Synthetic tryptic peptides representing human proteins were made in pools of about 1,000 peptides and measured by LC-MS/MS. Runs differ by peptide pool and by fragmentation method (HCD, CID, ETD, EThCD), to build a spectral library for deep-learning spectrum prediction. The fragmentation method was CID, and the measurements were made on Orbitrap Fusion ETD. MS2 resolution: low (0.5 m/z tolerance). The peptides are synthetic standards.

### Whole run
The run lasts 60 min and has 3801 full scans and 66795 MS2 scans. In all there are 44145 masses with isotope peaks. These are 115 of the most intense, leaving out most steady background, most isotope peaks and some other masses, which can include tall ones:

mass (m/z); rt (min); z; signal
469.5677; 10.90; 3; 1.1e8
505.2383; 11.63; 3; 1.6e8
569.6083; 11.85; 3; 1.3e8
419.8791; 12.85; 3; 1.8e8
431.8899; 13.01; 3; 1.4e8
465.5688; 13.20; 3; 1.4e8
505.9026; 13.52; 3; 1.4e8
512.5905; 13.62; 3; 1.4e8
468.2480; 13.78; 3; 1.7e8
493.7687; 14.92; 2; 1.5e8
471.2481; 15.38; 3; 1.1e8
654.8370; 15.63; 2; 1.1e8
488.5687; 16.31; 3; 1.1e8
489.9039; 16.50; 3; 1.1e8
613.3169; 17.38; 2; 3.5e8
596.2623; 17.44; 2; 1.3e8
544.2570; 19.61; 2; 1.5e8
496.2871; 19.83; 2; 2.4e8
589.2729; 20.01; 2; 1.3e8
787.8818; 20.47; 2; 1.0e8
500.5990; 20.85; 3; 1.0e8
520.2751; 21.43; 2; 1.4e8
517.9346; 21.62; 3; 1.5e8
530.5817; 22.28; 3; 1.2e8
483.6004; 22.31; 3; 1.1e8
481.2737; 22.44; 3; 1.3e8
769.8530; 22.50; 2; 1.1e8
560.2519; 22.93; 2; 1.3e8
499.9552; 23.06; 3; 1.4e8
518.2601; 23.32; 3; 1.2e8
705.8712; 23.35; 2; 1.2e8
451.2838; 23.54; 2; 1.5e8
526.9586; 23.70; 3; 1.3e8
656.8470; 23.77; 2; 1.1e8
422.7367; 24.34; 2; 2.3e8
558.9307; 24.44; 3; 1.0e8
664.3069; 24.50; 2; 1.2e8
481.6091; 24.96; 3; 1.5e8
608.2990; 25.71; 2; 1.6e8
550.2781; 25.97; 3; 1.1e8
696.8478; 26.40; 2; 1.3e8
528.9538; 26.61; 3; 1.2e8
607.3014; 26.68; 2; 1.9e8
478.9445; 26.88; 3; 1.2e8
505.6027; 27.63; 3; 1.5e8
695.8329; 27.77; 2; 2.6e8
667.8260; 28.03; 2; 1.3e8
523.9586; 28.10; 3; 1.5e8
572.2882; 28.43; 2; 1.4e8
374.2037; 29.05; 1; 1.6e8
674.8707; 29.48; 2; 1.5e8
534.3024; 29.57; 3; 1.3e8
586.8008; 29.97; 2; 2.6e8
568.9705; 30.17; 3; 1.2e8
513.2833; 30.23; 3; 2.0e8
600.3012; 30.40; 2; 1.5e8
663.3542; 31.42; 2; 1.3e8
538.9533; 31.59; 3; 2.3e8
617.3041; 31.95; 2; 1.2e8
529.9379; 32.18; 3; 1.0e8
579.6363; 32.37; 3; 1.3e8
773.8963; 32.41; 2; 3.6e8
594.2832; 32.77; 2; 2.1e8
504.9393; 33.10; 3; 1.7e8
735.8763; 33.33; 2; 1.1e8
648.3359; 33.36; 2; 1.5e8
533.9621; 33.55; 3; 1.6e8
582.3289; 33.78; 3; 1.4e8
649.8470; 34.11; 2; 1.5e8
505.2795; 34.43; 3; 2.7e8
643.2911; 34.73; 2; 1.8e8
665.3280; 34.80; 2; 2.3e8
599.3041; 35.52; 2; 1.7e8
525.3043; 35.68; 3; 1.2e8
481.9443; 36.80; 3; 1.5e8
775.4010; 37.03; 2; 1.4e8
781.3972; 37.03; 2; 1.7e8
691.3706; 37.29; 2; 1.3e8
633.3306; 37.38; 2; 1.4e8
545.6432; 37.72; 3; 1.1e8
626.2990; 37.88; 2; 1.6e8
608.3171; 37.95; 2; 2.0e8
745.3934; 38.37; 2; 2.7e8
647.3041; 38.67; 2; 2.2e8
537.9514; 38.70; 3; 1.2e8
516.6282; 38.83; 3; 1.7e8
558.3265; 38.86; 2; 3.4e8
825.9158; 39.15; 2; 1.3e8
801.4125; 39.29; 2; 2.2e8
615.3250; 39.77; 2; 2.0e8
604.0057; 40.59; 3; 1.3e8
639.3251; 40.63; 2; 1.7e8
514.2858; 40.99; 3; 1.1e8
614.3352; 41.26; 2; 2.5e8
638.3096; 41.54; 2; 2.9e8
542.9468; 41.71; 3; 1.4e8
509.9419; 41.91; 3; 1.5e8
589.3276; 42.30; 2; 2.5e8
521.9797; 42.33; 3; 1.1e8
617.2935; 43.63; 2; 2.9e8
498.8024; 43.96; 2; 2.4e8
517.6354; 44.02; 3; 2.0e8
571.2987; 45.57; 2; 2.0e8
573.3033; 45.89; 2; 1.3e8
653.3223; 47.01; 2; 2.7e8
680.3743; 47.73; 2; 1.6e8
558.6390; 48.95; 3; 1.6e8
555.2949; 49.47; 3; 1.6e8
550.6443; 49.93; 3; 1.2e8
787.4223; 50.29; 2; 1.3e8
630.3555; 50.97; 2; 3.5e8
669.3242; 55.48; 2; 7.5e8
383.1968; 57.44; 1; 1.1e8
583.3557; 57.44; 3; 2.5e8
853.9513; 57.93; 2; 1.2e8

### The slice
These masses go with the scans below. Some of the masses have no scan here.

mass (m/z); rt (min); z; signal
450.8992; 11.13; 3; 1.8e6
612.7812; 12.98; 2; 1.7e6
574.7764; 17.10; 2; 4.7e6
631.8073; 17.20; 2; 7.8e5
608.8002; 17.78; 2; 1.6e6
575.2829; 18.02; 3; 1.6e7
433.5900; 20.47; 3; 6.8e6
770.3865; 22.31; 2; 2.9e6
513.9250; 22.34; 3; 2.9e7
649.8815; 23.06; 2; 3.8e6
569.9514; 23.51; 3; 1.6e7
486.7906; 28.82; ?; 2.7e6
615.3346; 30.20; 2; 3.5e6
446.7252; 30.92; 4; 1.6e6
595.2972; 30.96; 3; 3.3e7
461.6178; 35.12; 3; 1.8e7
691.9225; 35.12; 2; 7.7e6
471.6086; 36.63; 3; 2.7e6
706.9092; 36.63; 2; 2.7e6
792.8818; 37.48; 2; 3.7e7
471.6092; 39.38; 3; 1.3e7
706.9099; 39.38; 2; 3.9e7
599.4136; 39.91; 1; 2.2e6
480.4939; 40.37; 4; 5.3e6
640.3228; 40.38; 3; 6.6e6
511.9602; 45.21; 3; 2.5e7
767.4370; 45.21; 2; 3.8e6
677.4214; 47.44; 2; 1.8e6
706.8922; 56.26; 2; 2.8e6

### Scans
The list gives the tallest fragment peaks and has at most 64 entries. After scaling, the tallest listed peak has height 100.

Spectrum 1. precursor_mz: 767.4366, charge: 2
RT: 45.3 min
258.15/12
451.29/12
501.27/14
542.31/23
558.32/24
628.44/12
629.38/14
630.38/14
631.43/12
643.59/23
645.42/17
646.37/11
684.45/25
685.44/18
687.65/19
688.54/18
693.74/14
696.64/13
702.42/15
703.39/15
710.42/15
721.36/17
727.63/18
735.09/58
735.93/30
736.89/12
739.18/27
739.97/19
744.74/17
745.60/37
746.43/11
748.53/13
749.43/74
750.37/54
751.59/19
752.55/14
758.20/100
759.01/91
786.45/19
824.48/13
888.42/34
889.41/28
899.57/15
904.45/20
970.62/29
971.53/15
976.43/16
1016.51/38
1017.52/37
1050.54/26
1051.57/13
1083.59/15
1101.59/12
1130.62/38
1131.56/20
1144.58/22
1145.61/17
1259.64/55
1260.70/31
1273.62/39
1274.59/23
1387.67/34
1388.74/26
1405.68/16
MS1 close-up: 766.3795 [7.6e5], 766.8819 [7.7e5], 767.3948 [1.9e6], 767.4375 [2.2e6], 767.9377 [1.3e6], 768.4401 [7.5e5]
Identified fragments: y5 = 630.38; y6 +R = 786.45; y7 +L = 899.57; y8 +A = 970.62; y9 +I = 1083.59; y9²⁺ = 542.31; y11²⁺ +SD = 643.59; b4 = 451.29; b8 = 904.45; b10 +LL = 1130.62; b11 +E = 1259.64; b12 +Q = 1387.67; y2-NH3 = 258.15; parent-H2O²⁺ = 758.20; y8 isotope = 971.53; b10 isotope = 1131.56; b11 isotope = 1260.70; b12 isotope = 1388.74
Likeliest peptide: FTSDIALRLLEQK (99%)

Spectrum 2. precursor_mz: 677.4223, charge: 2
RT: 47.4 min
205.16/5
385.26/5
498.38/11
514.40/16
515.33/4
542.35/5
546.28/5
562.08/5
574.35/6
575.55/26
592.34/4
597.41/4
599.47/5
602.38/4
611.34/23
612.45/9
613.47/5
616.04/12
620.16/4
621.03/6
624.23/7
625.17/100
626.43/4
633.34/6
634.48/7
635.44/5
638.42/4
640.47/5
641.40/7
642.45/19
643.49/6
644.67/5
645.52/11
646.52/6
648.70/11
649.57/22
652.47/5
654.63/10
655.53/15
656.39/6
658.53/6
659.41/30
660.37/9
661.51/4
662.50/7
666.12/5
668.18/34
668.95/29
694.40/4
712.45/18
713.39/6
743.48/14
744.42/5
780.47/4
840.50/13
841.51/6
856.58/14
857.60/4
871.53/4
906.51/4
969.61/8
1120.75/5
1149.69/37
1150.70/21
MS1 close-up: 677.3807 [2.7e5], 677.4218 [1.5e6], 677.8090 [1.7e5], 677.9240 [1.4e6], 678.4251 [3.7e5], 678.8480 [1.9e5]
Identified fragments: y2 +VS = 205.16; y5 +PLV = 514.40; y6 +K = 642.45; y7 +T = 743.48; y8 +L = 856.58; y9 +I = 969.61; b4 = 385.26; b5 +I = 498.38; b6 +L = 611.34; b7 +T = 712.45; b8 +K = 840.50; b11 +PLV = 1149.69; b11²⁺ = 575.55; b12²⁺ +V = 625.17; b7-H2O = 694.40; parent-H2O²⁺ = 668.18; y5 isotope = 515.33; b6 isotope = 612.45; y6 isotope = 643.49; b7 isotope = 713.39; y7 isotope = 744.42; b8 isotope = 841.51; y8 isotope = 857.60; b11 isotope = 1150.70
Likeliest peptide: GDIVILTKPLVVS (99%)

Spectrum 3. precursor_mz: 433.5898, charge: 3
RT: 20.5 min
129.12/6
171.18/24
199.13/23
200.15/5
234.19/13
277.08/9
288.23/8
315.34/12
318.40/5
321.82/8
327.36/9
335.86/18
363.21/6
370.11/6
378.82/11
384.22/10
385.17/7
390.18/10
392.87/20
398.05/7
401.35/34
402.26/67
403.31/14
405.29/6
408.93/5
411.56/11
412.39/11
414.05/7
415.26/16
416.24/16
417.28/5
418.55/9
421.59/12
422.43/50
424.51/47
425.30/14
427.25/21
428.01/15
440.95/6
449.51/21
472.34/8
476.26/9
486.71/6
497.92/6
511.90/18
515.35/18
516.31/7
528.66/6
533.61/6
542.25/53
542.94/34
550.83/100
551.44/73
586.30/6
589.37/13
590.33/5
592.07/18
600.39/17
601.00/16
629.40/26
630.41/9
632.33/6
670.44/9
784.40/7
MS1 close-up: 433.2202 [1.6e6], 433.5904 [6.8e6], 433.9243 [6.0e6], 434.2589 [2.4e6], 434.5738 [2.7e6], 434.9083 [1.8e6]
Identified fragments: y2 +LR = 288.23; y3 +N = 402.26; y4 +L = 515.35; y5 +N = 629.40; y5²⁺ = 315.34; y9²⁺ = 486.71; y10²⁺ +K = 550.83; y11²⁺ +V = 600.39; b2 +VV = 199.13; b6 = 542.25; b7 +Q = 670.44; b7²⁺ = 335.86; b8 +N = 784.40; b8²⁺ = 392.87; b9²⁺ +L = 449.51; a2 = 171.18; y3 isotope = 403.31; y4 isotope = 516.31; y5 isotope = 630.41
Likeliest peptide: VVKASGQNLNLR (99%)

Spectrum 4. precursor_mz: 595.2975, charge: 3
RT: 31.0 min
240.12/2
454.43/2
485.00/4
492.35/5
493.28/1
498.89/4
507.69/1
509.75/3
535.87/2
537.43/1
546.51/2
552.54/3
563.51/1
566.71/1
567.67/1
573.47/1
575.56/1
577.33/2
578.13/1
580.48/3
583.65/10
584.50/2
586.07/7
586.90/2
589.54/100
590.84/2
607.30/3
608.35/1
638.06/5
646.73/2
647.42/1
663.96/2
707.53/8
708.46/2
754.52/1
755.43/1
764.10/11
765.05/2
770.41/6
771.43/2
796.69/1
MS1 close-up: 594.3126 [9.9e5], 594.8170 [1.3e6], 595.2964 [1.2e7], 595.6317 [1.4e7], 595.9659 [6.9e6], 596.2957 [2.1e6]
Identified fragments: y4 = 492.35; y5 +D = 607.30; y6 +Y = 770.41; y7²⁺ +H = 454.43; y10²⁺ +KQY = 663.96; y11²⁺ +S = 707.53; y12²⁺ +L = 764.10; y12³⁺ = 509.75; y9-H2O²⁺ = 590.84; b8-H2O²⁺ = 498.89; y4 isotope = 493.28; y5 isotope = 608.35; y6 isotope = 771.43
Likeliest peptide: EQLSKQYHYDFGLR (99%)

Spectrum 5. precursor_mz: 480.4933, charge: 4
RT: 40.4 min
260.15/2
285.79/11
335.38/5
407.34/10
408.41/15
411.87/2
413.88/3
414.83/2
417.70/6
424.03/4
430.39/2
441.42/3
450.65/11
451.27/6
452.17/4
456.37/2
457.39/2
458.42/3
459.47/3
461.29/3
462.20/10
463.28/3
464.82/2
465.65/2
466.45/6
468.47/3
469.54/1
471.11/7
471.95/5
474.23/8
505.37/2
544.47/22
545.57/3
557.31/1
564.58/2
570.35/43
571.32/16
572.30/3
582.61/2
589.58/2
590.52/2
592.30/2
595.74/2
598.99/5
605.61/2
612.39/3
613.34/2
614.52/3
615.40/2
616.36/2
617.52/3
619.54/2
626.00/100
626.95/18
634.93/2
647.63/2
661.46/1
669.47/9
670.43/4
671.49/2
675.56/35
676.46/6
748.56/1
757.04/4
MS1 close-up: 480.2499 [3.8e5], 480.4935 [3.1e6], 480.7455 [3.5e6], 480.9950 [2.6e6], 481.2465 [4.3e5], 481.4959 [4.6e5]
Identified fragments: y3 +FLK = 407.34; y4 +Y = 570.35; y4²⁺ = 285.79; y5 +V = 669.47; b8²⁺ = 544.47; b9²⁺ +Y = 626.00; b10²⁺ +V = 675.56; b10³⁺ = 450.65; b11²⁺ +Y = 757.04; b7-H2O²⁺ or b7-NH3²⁺ = 462.20; y4 isotope = 571.32; y5 isotope = 670.43
Likeliest peptide: LHQM[Oxidation]EREFYVYFLK (98%)

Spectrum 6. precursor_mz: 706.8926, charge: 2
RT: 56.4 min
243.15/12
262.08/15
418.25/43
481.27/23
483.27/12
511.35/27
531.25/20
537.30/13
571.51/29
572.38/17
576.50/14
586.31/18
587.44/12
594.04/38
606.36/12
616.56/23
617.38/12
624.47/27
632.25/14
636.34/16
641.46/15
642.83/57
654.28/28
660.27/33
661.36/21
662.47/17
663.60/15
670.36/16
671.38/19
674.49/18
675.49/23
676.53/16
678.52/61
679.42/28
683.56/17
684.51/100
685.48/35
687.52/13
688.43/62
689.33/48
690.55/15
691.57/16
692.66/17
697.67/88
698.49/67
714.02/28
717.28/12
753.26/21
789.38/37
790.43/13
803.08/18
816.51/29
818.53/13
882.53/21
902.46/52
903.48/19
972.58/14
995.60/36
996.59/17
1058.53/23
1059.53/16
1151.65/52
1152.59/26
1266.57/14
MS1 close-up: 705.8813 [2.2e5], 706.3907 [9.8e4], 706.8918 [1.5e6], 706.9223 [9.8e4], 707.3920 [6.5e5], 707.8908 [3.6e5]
Identified fragments: y2 +DQ = 262.08; y3 +R = 418.25; y4 +L = 531.25; y5 +E = 660.27; y6 +E = 789.38; y7 +L = 902.46; y9 +GV = 1058.53; y10²⁺ +L = 586.31; y11²⁺ +L = 642.83; y12²⁺ +G = 671.38; b6 = 511.35; b7 +L = 624.47; b9 +EE = 882.53; b10 +L = 995.60; b11 +R = 1151.65; b11²⁺ = 576.50; b7-H2O = 606.36; parent-H2O²⁺ = 697.67; y6 isotope = 790.43; y7 isotope = 903.48; b10 isotope = 996.59; y9 isotope = 1059.53; b11 isotope = 1152.59
Likeliest peptide: AGLLGVLEELRDQ (99%)

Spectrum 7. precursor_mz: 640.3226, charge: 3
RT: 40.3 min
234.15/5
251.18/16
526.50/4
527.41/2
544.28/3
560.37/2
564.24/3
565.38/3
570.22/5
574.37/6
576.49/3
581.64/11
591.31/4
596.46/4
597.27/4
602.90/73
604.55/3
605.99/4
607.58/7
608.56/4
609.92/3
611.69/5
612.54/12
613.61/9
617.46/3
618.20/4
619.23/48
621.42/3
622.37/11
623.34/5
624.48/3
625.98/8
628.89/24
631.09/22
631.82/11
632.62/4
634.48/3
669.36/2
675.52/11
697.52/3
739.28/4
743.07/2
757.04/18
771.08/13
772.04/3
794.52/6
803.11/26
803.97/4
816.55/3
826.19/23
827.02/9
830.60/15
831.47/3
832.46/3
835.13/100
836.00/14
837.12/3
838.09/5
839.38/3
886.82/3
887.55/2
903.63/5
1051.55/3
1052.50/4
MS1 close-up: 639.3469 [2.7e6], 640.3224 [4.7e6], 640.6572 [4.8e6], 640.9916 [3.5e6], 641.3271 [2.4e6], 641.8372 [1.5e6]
Same neutral mass as scan 5, at another charge and at about the same time. Recurring here: that scan's b8²⁺, b9²⁺, b10²⁺, b11²⁺, y4 and y5.
Identified fragments: y4 = 570.22; y5 +V = 669.36; y6 +Y = 832.46; y10²⁺ = 697.52; y11²⁺ +M[Oxidation] = 771.08; y12²⁺ +Q = 835.13; y13²⁺ +H = 903.63; y13³⁺ = 602.90; b2 +LH = 251.18; b8²⁺ = 544.28; b9²⁺ +Y = 625.98; b10²⁺ +V = 675.52; b11²⁺ +Y = 757.04; b12²⁺ +F = 830.60; y12-H2O²⁺ = 826.19
Likeliest peptide: LHQM[Oxidation]EREFYVYFLK (99%)

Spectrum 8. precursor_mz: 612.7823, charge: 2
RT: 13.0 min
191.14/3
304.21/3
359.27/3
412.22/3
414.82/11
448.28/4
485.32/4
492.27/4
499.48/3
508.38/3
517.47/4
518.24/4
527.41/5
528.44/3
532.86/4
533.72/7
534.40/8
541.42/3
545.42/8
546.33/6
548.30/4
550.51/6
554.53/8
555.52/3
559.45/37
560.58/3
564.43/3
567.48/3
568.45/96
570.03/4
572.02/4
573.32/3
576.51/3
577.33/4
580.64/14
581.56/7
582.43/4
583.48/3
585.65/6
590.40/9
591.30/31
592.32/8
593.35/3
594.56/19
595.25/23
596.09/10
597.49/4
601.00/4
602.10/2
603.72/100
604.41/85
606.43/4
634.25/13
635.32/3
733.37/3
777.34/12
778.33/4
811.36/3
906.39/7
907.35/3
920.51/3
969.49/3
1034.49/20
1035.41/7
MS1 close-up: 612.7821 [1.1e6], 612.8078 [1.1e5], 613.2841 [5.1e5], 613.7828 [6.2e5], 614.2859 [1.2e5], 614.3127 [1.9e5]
Identified fragments: y2 +TA = 191.14; y4 +EQ = 448.28; y5 +E = 577.33; y6 +G = 634.25; y7 +V = 733.37; b4 = 492.27; b5 +V = 591.30; b7 +GE = 777.34; b8 +E = 906.39; b9 +Q = 1034.49; b10²⁺ +T = 568.45; b5-H2O = 573.32; b10-H2O²⁺ = 559.45; parent-H2O²⁺ = 603.72; b5 isotope = 592.32; y6 isotope = 635.32; b7 isotope = 778.33; b8 isotope = 907.35; b9 isotope = 1035.41
Likeliest peptide: RSM[Oxidation]TVGEEQTA (99%)

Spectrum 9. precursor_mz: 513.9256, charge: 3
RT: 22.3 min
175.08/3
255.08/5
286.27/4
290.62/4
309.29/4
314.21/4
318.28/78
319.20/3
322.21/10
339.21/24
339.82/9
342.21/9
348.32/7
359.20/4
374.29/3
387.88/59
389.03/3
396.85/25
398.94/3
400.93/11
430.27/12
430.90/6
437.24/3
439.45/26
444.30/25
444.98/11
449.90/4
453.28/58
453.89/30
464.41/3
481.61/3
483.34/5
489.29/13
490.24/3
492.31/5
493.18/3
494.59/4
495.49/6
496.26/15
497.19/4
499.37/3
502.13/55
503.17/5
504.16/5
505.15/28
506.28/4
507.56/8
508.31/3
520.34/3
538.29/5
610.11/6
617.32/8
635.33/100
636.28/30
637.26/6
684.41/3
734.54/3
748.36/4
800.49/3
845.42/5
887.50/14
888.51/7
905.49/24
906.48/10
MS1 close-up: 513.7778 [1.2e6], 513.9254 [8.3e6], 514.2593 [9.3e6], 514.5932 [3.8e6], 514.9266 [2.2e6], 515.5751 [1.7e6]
Identified fragments: y1 +R = 175.08; y2 +M[Oxidation] = 322.21; y3 +D = 437.24; y4 +T = 538.29; y5 +P = 635.33; y5²⁺ = 318.28; y6 +L = 748.36; y7 +P = 845.42; b4 = 444.30; b7²⁺ +GPP = 348.32; b8²⁺ +P = 396.85; b9 +L = 905.49; b9²⁺ = 453.28; b10²⁺ +P = 502.13; y5-H2O = 617.32; b5-H2O = 483.34; b7-H2O²⁺ = 339.21; b8-H2O²⁺ = 387.88; b9-H2O = 887.50; y5 isotope = 636.28; b9 isotope = 906.48
Likeliest peptide: EGTRGPPPLPTDM[Oxidation]R (99%)

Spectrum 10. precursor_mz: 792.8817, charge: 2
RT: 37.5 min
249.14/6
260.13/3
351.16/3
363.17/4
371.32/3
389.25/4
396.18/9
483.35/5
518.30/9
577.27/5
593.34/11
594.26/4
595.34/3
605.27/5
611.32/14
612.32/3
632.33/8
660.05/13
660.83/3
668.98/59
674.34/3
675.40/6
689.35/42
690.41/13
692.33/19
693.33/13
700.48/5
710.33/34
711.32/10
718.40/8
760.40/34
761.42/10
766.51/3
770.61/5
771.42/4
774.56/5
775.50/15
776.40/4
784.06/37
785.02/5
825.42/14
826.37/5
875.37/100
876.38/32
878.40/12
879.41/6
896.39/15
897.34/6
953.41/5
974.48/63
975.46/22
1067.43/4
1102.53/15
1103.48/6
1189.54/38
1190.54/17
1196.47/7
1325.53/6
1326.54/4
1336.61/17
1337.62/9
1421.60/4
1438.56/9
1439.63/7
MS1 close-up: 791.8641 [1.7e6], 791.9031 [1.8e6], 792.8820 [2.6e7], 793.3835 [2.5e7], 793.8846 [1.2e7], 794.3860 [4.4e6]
Identified fragments: y2 +LK = 260.13; y3 +E = 389.25; y4 +E = 518.30; y5 +N = 632.33; y6 +G = 689.35; y7 +A = 760.40; y8 +D = 875.37; y9 +V = 974.48; y10 +Q = 1102.53; y11 +S = 1189.54; y12 +F = 1336.61; y12²⁺ = 668.98; b2 +TF = 249.14; b3 +F = 396.18; b4 +S = 483.35; b5 +Q = 611.32; b6 +V = 710.33; b7 +D = 825.42; b8 +A = 896.39; b9 +G = 953.41; b10 +N = 1067.43; b11 +E = 1196.47; b12 +E = 1325.53; b13 +L = 1438.56; y3-H2O = 371.32; y12-H2O²⁺ = 660.05; b5-H2O = 593.34; b6-H2O = 692.33; b8-H2O = 878.40; b13-NH3 = 1421.60; parent-H2O²⁺ = 784.06; b5 isotope = 612.32; y6 isotope = 690.41; b6 isotope = 711.32; y7 isotope = 761.42; b7 isotope = 826.37; y8 isotope = 876.38; b8 isotope = 897.34; y9 isotope = 975.46; y10 isotope = 1103.48; y11 isotope = 1190.54; b12 isotope = 1326.54; y12 isotope = 1337.62; b13 isotope = 1439.63
Likeliest peptide: TFFSQVDAGNEELK (99%)

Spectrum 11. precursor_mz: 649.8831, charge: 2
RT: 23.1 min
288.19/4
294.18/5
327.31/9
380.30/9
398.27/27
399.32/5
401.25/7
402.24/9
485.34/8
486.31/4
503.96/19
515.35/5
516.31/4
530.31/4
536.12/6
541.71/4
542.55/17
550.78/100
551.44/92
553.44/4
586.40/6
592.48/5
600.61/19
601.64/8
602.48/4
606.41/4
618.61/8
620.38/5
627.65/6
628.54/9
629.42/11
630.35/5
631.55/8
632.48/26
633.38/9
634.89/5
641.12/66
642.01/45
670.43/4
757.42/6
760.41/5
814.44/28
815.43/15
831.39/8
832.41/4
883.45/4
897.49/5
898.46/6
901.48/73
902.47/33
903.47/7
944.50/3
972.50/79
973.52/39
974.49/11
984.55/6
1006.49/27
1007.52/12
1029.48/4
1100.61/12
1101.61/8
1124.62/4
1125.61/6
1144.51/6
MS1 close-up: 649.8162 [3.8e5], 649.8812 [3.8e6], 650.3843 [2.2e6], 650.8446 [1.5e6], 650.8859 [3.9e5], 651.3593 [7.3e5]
The same neutral mass as scan 3, at another charge, but 3 min later. Shared peaks include scan 3's b7, y2, y3, y4, y5, y10²⁺ and y11²⁺.
Identified fragments: y2 +LR = 288.19; y3 +N = 402.24; y4 +L = 515.35; y5 +N = 629.42; y6 +Q = 757.42; y7 +G = 814.44; y8 +S = 901.48; y9 +A = 972.50; y10 +K = 1100.61; y10²⁺ = 550.78; y11²⁺ +V = 600.61; b3 +VVK = 327.31; b4 +A = 398.27; b5 +S = 485.34; b7 +GQ = 670.43; b9 +NL = 897.49; b11 +NL = 1124.62; y8-H2O = 883.45; b4-H2O = 380.30; parent-H2O²⁺ = 641.12; b4 isotope = 399.32; y5 isotope = 630.35; y7 isotope = 815.43; y8 isotope = 902.47; y9 isotope = 973.52; y10 isotope = 1101.61
Likeliest peptide: VVKASGQNLNLR (99%)

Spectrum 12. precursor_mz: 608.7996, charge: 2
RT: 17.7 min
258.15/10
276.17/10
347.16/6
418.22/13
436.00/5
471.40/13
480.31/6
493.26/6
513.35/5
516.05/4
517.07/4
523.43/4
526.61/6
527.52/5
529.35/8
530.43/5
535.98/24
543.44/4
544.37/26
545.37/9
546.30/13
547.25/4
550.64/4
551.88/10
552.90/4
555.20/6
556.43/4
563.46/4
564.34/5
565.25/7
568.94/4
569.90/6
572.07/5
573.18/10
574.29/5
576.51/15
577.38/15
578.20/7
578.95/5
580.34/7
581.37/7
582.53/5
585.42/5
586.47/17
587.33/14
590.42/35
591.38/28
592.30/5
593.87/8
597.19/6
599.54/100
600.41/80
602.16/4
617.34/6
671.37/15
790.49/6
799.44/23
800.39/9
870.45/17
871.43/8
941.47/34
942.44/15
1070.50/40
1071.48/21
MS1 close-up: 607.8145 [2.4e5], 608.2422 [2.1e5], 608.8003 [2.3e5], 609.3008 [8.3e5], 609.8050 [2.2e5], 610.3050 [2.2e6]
Identified fragments: y2 +EQ = 276.17; y3 +A = 347.16; y4 +A = 418.22; y5 +Q = 546.30; y6 +A = 617.34; b5 = 529.35; b7 +AA = 671.37; b8 +Q = 799.44; b9 +A = 870.45; b10 +A = 941.47; b10²⁺ = 471.40; b11 +E = 1070.50; b11²⁺ = 535.98; y2-H2O = 258.15; parent-H2O²⁺ = 599.54; y5 isotope = 547.25; b8 isotope = 800.39; b9 isotope = 871.43; b10 isotope = 942.44; b11 isotope = 1071.48
Likeliest peptide: RSGDLAAQAAEQ (99%)

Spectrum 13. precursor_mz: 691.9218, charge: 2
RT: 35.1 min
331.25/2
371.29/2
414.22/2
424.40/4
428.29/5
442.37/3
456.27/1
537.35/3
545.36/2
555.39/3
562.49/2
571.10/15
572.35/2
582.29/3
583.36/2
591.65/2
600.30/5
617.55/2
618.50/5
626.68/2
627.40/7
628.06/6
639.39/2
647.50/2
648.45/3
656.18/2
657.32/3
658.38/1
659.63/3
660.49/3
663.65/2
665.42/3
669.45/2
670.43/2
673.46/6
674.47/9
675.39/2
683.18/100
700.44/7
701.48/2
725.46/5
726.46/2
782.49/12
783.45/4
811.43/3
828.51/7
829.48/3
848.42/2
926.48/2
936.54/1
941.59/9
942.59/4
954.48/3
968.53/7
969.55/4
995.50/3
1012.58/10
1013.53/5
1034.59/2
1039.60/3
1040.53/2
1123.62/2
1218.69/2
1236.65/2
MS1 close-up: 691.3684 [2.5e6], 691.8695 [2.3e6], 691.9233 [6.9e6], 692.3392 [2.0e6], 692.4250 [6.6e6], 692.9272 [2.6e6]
Identified fragments: y3 +ALK = 331.25; y7 = 700.44; y8 +Q = 828.51; y9 +L = 941.59; y10 +A = 1012.58; y11²⁺ +K = 571.10; y12²⁺ +I = 627.40; b4 = 442.37; b5 +L = 555.39; b12 = 1236.65; y8-NH3 = 811.43; y10-NH3 = 995.50; b4-H2O = 424.40; b5-H2O = 537.35; b6-H2O = 665.42; a4 = 414.22; parent-H2O²⁺ = 683.18; y7 isotope = 701.48; y8 isotope = 829.48; y9 isotope = 942.59; y10 isotope = 1013.53
Likeliest peptide: EIKALQGQLAALK (99%)

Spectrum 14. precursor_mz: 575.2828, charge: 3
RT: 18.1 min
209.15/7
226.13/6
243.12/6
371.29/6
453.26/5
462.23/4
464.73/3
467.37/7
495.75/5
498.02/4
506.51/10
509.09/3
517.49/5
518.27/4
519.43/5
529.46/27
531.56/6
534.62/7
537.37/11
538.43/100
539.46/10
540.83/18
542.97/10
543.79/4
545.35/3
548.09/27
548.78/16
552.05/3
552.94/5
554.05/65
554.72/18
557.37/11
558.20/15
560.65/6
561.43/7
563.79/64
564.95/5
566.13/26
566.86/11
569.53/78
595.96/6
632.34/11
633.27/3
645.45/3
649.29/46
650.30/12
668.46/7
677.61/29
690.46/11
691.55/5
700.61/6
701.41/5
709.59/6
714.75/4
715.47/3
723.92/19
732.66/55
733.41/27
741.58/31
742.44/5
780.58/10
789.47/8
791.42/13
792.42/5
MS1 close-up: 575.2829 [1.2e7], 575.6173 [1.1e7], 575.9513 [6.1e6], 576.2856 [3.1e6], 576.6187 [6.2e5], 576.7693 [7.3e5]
Identified fragments: y4 = 462.23; y5 +V = 561.43; y6 +E = 690.46; y7 +T = 791.42; y8²⁺ +H = 464.73; y9²⁺ +M[Oxidation] = 538.43; y10²⁺ +D = 595.96; y11²⁺ +Y = 677.61; y12²⁺ +Q = 741.58; y13³⁺ +K = 537.37; b3 +NKQ = 371.29; b5 +YD = 649.29; b7²⁺ +M[Oxidation]H = 467.37; b13²⁺ = 789.47; y9-H2O²⁺ = 529.46; b2-NH3 = 226.13; b12-H2O²⁺ = 723.92; b13-H2O²⁺ = 780.58; parent-H2O³⁺ = 569.53; b5 isotope = 650.30; y6 isotope = 691.55; y7 isotope = 792.42
Likeliest peptide: NKQYDM[Oxidation]HTEVTTLK (99%)

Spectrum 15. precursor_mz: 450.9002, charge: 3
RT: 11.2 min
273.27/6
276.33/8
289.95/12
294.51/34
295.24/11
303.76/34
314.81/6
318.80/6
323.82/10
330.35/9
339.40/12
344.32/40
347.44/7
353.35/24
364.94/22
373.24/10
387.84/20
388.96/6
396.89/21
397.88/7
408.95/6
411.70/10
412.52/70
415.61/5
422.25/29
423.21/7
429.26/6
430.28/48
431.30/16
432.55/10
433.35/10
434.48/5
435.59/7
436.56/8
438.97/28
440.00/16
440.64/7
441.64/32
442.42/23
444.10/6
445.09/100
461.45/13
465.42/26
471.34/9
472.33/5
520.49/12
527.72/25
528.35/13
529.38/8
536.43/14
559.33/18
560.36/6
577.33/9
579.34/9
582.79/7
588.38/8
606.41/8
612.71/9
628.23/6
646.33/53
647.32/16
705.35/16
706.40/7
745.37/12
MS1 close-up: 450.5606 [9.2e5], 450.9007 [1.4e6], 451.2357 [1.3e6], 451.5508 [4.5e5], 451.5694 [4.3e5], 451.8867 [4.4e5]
Identified fragments: y3 +TPR = 373.24; y4 +G = 430.28; y5 +E = 559.33; y6 +S = 646.33; y6²⁺ = 323.82; y7 +V = 745.37; y9²⁺ +PS = 465.42; b3 +RHQ = 422.25; b5 +PS = 606.41; b5²⁺ = 303.76; b6 +V = 705.35; b6²⁺ = 353.35; b7²⁺ +S = 396.89; b8²⁺ +E = 461.45; b5-H2O = 588.38; b6-H2O²⁺ = 344.32; parent-H2O³⁺ = 445.09; b3 isotope = 423.21; y4 isotope = 431.30; y5 isotope = 560.36; y6 isotope = 647.32; b6 isotope = 706.40
Likeliest peptide: RHQPSVSEGTPR (99%)

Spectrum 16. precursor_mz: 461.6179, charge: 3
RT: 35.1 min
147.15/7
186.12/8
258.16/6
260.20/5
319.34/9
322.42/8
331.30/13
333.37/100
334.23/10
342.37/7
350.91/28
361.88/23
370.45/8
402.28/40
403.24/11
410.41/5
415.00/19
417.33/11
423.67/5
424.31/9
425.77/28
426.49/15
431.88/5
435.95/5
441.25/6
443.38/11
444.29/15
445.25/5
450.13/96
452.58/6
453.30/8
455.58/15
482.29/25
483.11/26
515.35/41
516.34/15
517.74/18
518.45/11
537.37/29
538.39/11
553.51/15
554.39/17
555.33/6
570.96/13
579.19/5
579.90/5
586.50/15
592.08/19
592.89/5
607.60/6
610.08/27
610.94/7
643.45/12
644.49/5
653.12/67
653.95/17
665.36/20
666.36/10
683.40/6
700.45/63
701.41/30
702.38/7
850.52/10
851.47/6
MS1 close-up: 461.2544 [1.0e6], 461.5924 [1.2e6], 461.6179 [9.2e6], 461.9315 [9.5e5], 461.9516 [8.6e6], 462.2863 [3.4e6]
Same neutral mass as scan 13, at another charge and at about the same time. Recurring here: that scan's y3, y7 and y11²⁺.
Identified fragments: y1 +K = 147.15; y2 +L = 260.20; y3 +A = 331.30; y4 +A = 402.28; y5 +L = 515.35; y5²⁺ = 258.16; y6 +Q = 643.45; y6²⁺ = 322.42; y7 +G = 700.45; y7²⁺ = 350.91; y8²⁺ +Q = 415.00; y11²⁺ +KAL = 570.96; b3²⁺ +EIK = 186.12; b6 +ALQ = 683.40; b4-H2O = 424.31; b5-H2O = 537.37; b6-H2O = 665.36; b6-H2O²⁺ = 333.37; b7-H2O²⁺ = 361.88; b8-H2O = 850.52; b8-H2O²⁺ = 425.77; b9-H2O²⁺ = 482.29; b11-H2O²⁺ = 553.51; b12-H2O²⁺ = 610.08; y4 isotope = 403.24; y5 isotope = 516.34; b5-H2O isotope = 538.39; y6 isotope = 644.49; b6-H2O isotope = 666.36; y7 isotope = 701.41
Likeliest peptide: EIKALQGQLAALK (99%)

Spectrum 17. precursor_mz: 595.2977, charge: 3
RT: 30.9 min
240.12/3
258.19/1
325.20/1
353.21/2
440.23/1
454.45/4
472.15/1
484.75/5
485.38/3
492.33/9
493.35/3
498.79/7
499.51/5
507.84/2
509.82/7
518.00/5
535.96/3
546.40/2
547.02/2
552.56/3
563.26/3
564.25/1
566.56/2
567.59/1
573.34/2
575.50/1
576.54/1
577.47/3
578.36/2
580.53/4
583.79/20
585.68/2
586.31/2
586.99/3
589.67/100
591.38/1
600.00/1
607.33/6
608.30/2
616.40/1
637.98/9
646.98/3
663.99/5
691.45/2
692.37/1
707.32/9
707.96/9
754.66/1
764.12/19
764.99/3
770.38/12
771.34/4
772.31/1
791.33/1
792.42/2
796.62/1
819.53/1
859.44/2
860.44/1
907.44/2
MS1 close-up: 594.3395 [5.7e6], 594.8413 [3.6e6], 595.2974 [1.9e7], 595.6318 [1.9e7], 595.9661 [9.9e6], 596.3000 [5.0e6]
Same precursor as scan 4 and at about the same time. Recurring here: scan 4's y4, y5, y6, y7²⁺, y10²⁺, y11²⁺ and y12²⁺.
Identified fragments: y4 = 492.33; y5 +D = 607.33; y6 +Y = 770.38; y7²⁺ +H = 454.45; y8²⁺ +Y = 535.96; y10²⁺ +KQ = 663.99; y11²⁺ +S = 707.32; y12²⁺ +L = 764.12; b8²⁺ = 507.84; b10²⁺ +YD = 646.98; b2-H2O = 240.12; b7-H2O = 859.44; b10-H2O²⁺ = 637.98; y4 isotope = 493.35; y5 isotope = 608.30; y6 isotope = 771.34; b7-H2O isotope = 860.44
Likeliest peptide: EQLSKQYHYDFGLR (99%)

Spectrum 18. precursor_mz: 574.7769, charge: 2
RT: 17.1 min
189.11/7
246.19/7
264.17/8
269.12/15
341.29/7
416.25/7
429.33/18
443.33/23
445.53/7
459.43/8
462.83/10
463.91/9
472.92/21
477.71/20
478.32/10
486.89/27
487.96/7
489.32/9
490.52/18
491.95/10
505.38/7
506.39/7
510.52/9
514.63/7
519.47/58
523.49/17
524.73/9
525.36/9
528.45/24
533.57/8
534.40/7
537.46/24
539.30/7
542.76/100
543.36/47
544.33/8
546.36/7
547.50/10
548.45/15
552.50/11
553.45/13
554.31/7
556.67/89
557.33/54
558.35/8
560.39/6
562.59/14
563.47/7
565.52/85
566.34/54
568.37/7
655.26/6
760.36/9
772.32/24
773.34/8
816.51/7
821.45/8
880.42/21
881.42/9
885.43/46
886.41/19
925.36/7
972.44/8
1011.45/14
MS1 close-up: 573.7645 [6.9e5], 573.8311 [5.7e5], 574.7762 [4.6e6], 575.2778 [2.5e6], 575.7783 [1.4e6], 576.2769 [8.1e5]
Identified fragments: y3 +STG = 264.17; y8 = 880.42; y9 +M = 1011.45; y9²⁺ = 506.39; b2 +HM = 269.12; b3 +M[Oxidation] = 416.25; b6 +KEV = 772.32; b7 +L = 885.43; b7²⁺ = 443.33; b8 +S = 972.44; b8²⁺ = 486.89; b9²⁺ +T = 537.46; y3-H2O = 246.19; b5-H2O = 655.26; parent-H2O²⁺ = 565.52; b6 isotope = 773.34; y8 isotope = 881.42; b7 isotope = 886.41
Likeliest peptide: HMM[Oxidation]KEVLSTG (99%)

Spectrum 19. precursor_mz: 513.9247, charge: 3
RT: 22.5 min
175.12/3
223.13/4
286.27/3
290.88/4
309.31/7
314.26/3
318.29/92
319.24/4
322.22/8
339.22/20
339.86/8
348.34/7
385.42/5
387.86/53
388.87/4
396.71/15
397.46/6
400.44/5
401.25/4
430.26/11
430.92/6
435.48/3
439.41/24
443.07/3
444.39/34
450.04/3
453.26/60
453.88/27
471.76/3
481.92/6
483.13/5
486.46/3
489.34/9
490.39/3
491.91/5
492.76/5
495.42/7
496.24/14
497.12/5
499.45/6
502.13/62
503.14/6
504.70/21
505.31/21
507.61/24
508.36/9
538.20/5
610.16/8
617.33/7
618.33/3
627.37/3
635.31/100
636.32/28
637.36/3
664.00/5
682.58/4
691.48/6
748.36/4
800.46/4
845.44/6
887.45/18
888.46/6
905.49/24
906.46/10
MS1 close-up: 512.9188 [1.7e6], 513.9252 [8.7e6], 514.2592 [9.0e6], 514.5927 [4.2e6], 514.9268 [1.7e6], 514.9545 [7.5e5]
The same precursor as scan 9 and at about the same time. Shared peaks include that scan's b10²⁺, y1, y2, y4, y5, y5²⁺, y6 and y7.
Identified fragments: y1 +R = 175.12; y2 +M[Oxidation] = 322.22; y4 +TD = 538.20; y5 +P = 635.31; y5²⁺ = 318.29; y6 +L = 748.36; y7 +P = 845.44; y8²⁺ +P = 471.76; b4 = 444.39; b7²⁺ +GPP = 348.34; b8²⁺ +P = 396.71; b9 +L = 905.49; b9²⁺ = 453.26; b10²⁺ +P = 502.13; y5-H2O = 617.33; b7-H2O²⁺ = 339.22; b8-H2O²⁺ = 387.86; b9-H2O = 887.45; y5 isotope = 636.32; b9-H2O isotope = 888.46; b9 isotope = 906.46
Likeliest peptide: EGTRGPPPLPTDM[Oxidation]R (99%)

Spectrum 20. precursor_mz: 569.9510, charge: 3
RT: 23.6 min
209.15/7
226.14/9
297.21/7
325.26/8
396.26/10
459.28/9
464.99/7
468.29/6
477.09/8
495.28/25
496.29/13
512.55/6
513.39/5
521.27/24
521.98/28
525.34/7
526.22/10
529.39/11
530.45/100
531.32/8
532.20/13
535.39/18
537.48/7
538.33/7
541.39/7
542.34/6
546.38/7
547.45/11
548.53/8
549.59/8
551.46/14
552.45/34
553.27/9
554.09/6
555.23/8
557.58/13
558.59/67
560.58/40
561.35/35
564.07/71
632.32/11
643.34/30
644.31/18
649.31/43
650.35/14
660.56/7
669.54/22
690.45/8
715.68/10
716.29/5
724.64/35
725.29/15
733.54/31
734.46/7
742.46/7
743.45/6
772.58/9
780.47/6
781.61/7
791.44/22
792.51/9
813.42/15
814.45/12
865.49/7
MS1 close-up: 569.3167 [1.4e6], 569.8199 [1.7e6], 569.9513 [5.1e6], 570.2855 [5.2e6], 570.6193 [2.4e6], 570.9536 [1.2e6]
Relative to scan 14, the neutral mass is about 16.00 Da lighter. Shared peaks include scan 14's b5, y6, y7 and y8²⁺. Moved by the same mass, divided by the ion's charge: that scan's b7²⁺ to 459.28, b13²⁺ to 781.61, y9²⁺ to 530.45, y11²⁺ to 669.54, y12²⁺ to 733.54.
Identified fragments: y6 = 690.45; y7 +T = 791.44; y7²⁺ = 396.26; y8²⁺ +H = 464.99; y9²⁺ +M = 530.45; y11²⁺ +YD = 669.54; y12²⁺ +Q = 733.54; y13³⁺ +K = 532.20; b5 = 649.31; b5²⁺ = 325.26; b6 +M = 780.47; b7²⁺ +H = 459.28; b13²⁺ = 781.61; b2-NH3 = 226.14; b5-NH3 = 632.32; b13-H2O²⁺ = 772.58; y9-H2O²⁺ or b13³⁺ = 521.27; parent-H2O³⁺ = 564.07; b5 isotope = 650.35; y7 isotope = 792.51
Likeliest peptide: NKQYDMHTEVTTLK (99%)

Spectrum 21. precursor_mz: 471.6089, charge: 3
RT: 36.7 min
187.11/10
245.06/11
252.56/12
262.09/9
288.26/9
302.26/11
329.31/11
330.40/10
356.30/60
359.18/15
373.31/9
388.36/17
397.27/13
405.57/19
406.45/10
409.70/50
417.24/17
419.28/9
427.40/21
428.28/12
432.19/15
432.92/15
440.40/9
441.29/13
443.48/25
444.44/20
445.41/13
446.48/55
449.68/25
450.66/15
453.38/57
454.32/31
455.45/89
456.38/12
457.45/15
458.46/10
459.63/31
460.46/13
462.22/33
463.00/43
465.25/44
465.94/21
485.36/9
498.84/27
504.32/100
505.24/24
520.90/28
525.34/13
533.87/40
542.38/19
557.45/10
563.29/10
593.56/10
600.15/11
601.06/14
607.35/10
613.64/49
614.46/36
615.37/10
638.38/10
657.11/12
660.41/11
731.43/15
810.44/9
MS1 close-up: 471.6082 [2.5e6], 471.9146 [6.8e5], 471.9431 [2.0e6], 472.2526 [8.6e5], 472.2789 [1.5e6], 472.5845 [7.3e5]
Identified fragments: y2 +LR = 288.26; y3 +E = 417.24; y4 +S = 504.32; y6 +GV = 660.41; y7²⁺ +D = 388.36; b3 +KLS = 329.31; b5 +PV = 525.34; b6 +L = 638.38; b8 +DG = 810.44; b9²⁺ +V = 455.45; b10²⁺ +S = 498.84; b11²⁺ +E = 563.29; b9-H2O²⁺ = 446.48; parent-H2O³⁺ = 465.94; y4 isotope = 505.24
Likeliest peptide: KLSPVLDGVSELR (99%)

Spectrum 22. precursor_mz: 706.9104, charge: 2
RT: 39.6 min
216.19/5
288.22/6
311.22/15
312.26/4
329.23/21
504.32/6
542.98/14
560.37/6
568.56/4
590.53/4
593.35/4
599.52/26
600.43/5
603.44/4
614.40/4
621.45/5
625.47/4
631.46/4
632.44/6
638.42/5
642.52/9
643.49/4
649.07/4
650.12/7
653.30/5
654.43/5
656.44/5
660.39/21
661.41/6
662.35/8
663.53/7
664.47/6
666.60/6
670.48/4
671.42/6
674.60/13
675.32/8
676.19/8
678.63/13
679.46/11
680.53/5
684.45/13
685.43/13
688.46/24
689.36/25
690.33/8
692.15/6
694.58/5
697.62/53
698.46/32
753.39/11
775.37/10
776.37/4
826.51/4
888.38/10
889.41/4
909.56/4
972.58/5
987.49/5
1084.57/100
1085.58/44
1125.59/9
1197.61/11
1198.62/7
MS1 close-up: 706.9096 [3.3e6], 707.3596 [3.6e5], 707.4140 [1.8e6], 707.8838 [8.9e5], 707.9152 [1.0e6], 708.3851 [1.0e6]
The same neutral mass as scan 21, at another charge, but 3 min later. The peaks in common include that scan's b3, b6, y2, y4 and y6.
Identified fragments: y2 +LR = 288.22; y4 +SE = 504.32; y5 +V = 603.44; y6 +G = 660.39; y7 +D = 775.37; y8 +L = 888.38; y9 +V = 987.49; y10 +P = 1084.57; y10²⁺ = 542.98; b3 +KLS = 329.23; b6 +PVL = 638.42; b7 +D = 753.39; b9 +GV = 909.56; b11 +SE = 1125.59; b3-H2O = 311.22; b6-NH3 = 621.45; parent-H2O²⁺ = 697.62; y6 isotope = 661.41; y7 isotope = 776.37; y8 isotope = 889.41; y10 isotope = 1085.58
Likeliest peptide: KLSPVLDGVSELR (95%)

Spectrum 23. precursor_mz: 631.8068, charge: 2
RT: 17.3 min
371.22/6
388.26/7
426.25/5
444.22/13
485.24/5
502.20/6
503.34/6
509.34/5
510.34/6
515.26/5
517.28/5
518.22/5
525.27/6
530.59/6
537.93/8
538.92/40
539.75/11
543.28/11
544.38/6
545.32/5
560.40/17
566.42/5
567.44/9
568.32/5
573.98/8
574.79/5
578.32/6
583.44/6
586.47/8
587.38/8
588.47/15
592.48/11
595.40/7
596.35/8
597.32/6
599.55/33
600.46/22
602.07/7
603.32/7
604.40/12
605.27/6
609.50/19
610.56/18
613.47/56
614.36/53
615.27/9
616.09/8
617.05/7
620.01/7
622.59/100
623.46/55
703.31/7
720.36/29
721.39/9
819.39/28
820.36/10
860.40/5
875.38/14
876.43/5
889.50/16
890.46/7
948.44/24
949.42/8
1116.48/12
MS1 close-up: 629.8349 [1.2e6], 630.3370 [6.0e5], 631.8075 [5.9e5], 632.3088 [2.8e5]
Identified fragments: y3 +QIK = 388.26; y4 +D = 503.34; y5 +G = 560.40; y6 +C[Carbamidomethyl] = 720.36; y7 +V = 819.39; y8 +E = 948.44; y9²⁺ +K = 538.92; y10²⁺ +E = 603.32; b4 = 444.22; b5 +V = 543.28; b8 +C[Carbamidomethyl]GD = 875.38; b10 +QI = 1116.48; y3-NH3 = 371.22; y4-H2O = 485.24; b4-H2O = 426.25; b5-H2O = 525.27; a5 = 515.26; parent-H2O²⁺ = 622.59; b5 isotope = 544.38; y6 isotope = 721.39; y7 isotope = 820.36; b8 isotope = 876.43; y8 isotope = 949.42
Likeliest peptide: GEKEVC[Carbamidomethyl]GDQIK (99%)

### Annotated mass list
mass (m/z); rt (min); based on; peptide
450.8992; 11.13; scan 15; RHQPSVSEGTPR
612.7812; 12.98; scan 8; RSM[Oxidation]TVGEEQTA
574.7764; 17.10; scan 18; HMM[Oxidation]KEVLSTG
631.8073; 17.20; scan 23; GEKEVC[Carbamidomethyl]GDQIK
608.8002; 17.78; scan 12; RSGDLAAQAAEQ
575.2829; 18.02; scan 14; NKQYDM[Oxidation]HTEVTTLK
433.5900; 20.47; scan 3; VVKASGQNLNLR
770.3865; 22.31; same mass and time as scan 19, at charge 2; EGTRGPPPLPTDM[Oxidation]R
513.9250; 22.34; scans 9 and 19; EGTRGPPPLPTDM[Oxidation]R
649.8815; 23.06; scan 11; VVKASGQNLNLR
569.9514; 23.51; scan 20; NKQYDMHTEVTTLK
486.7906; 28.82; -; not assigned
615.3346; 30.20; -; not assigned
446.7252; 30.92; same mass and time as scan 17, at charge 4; EQLSKQYHYDFGLR
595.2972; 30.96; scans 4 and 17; EQLSKQYHYDFGLR
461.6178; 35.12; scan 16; EIKALQGQLAALK
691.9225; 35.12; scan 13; EIKALQGQLAALK
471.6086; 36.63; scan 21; KLSPVLDGVSELR
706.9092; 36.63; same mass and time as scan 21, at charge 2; KLSPVLDGVSELR
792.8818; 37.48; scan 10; TFFSQVDAGNEELK
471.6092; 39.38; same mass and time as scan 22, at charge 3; KLSPVLDGVSELR
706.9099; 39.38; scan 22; KLSPVLDGVSELR
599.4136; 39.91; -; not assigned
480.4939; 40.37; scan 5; LHQM[Oxidation]EREFYVYFLK
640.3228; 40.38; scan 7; LHQM[Oxidation]EREFYVYFLK
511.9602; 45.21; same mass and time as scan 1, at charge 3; FTSDIALRLLEQK
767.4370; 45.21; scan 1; FTSDIALRLLEQK
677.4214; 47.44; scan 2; GDIVILTKPLVVS
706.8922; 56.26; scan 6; AGLLGVLEELRDQ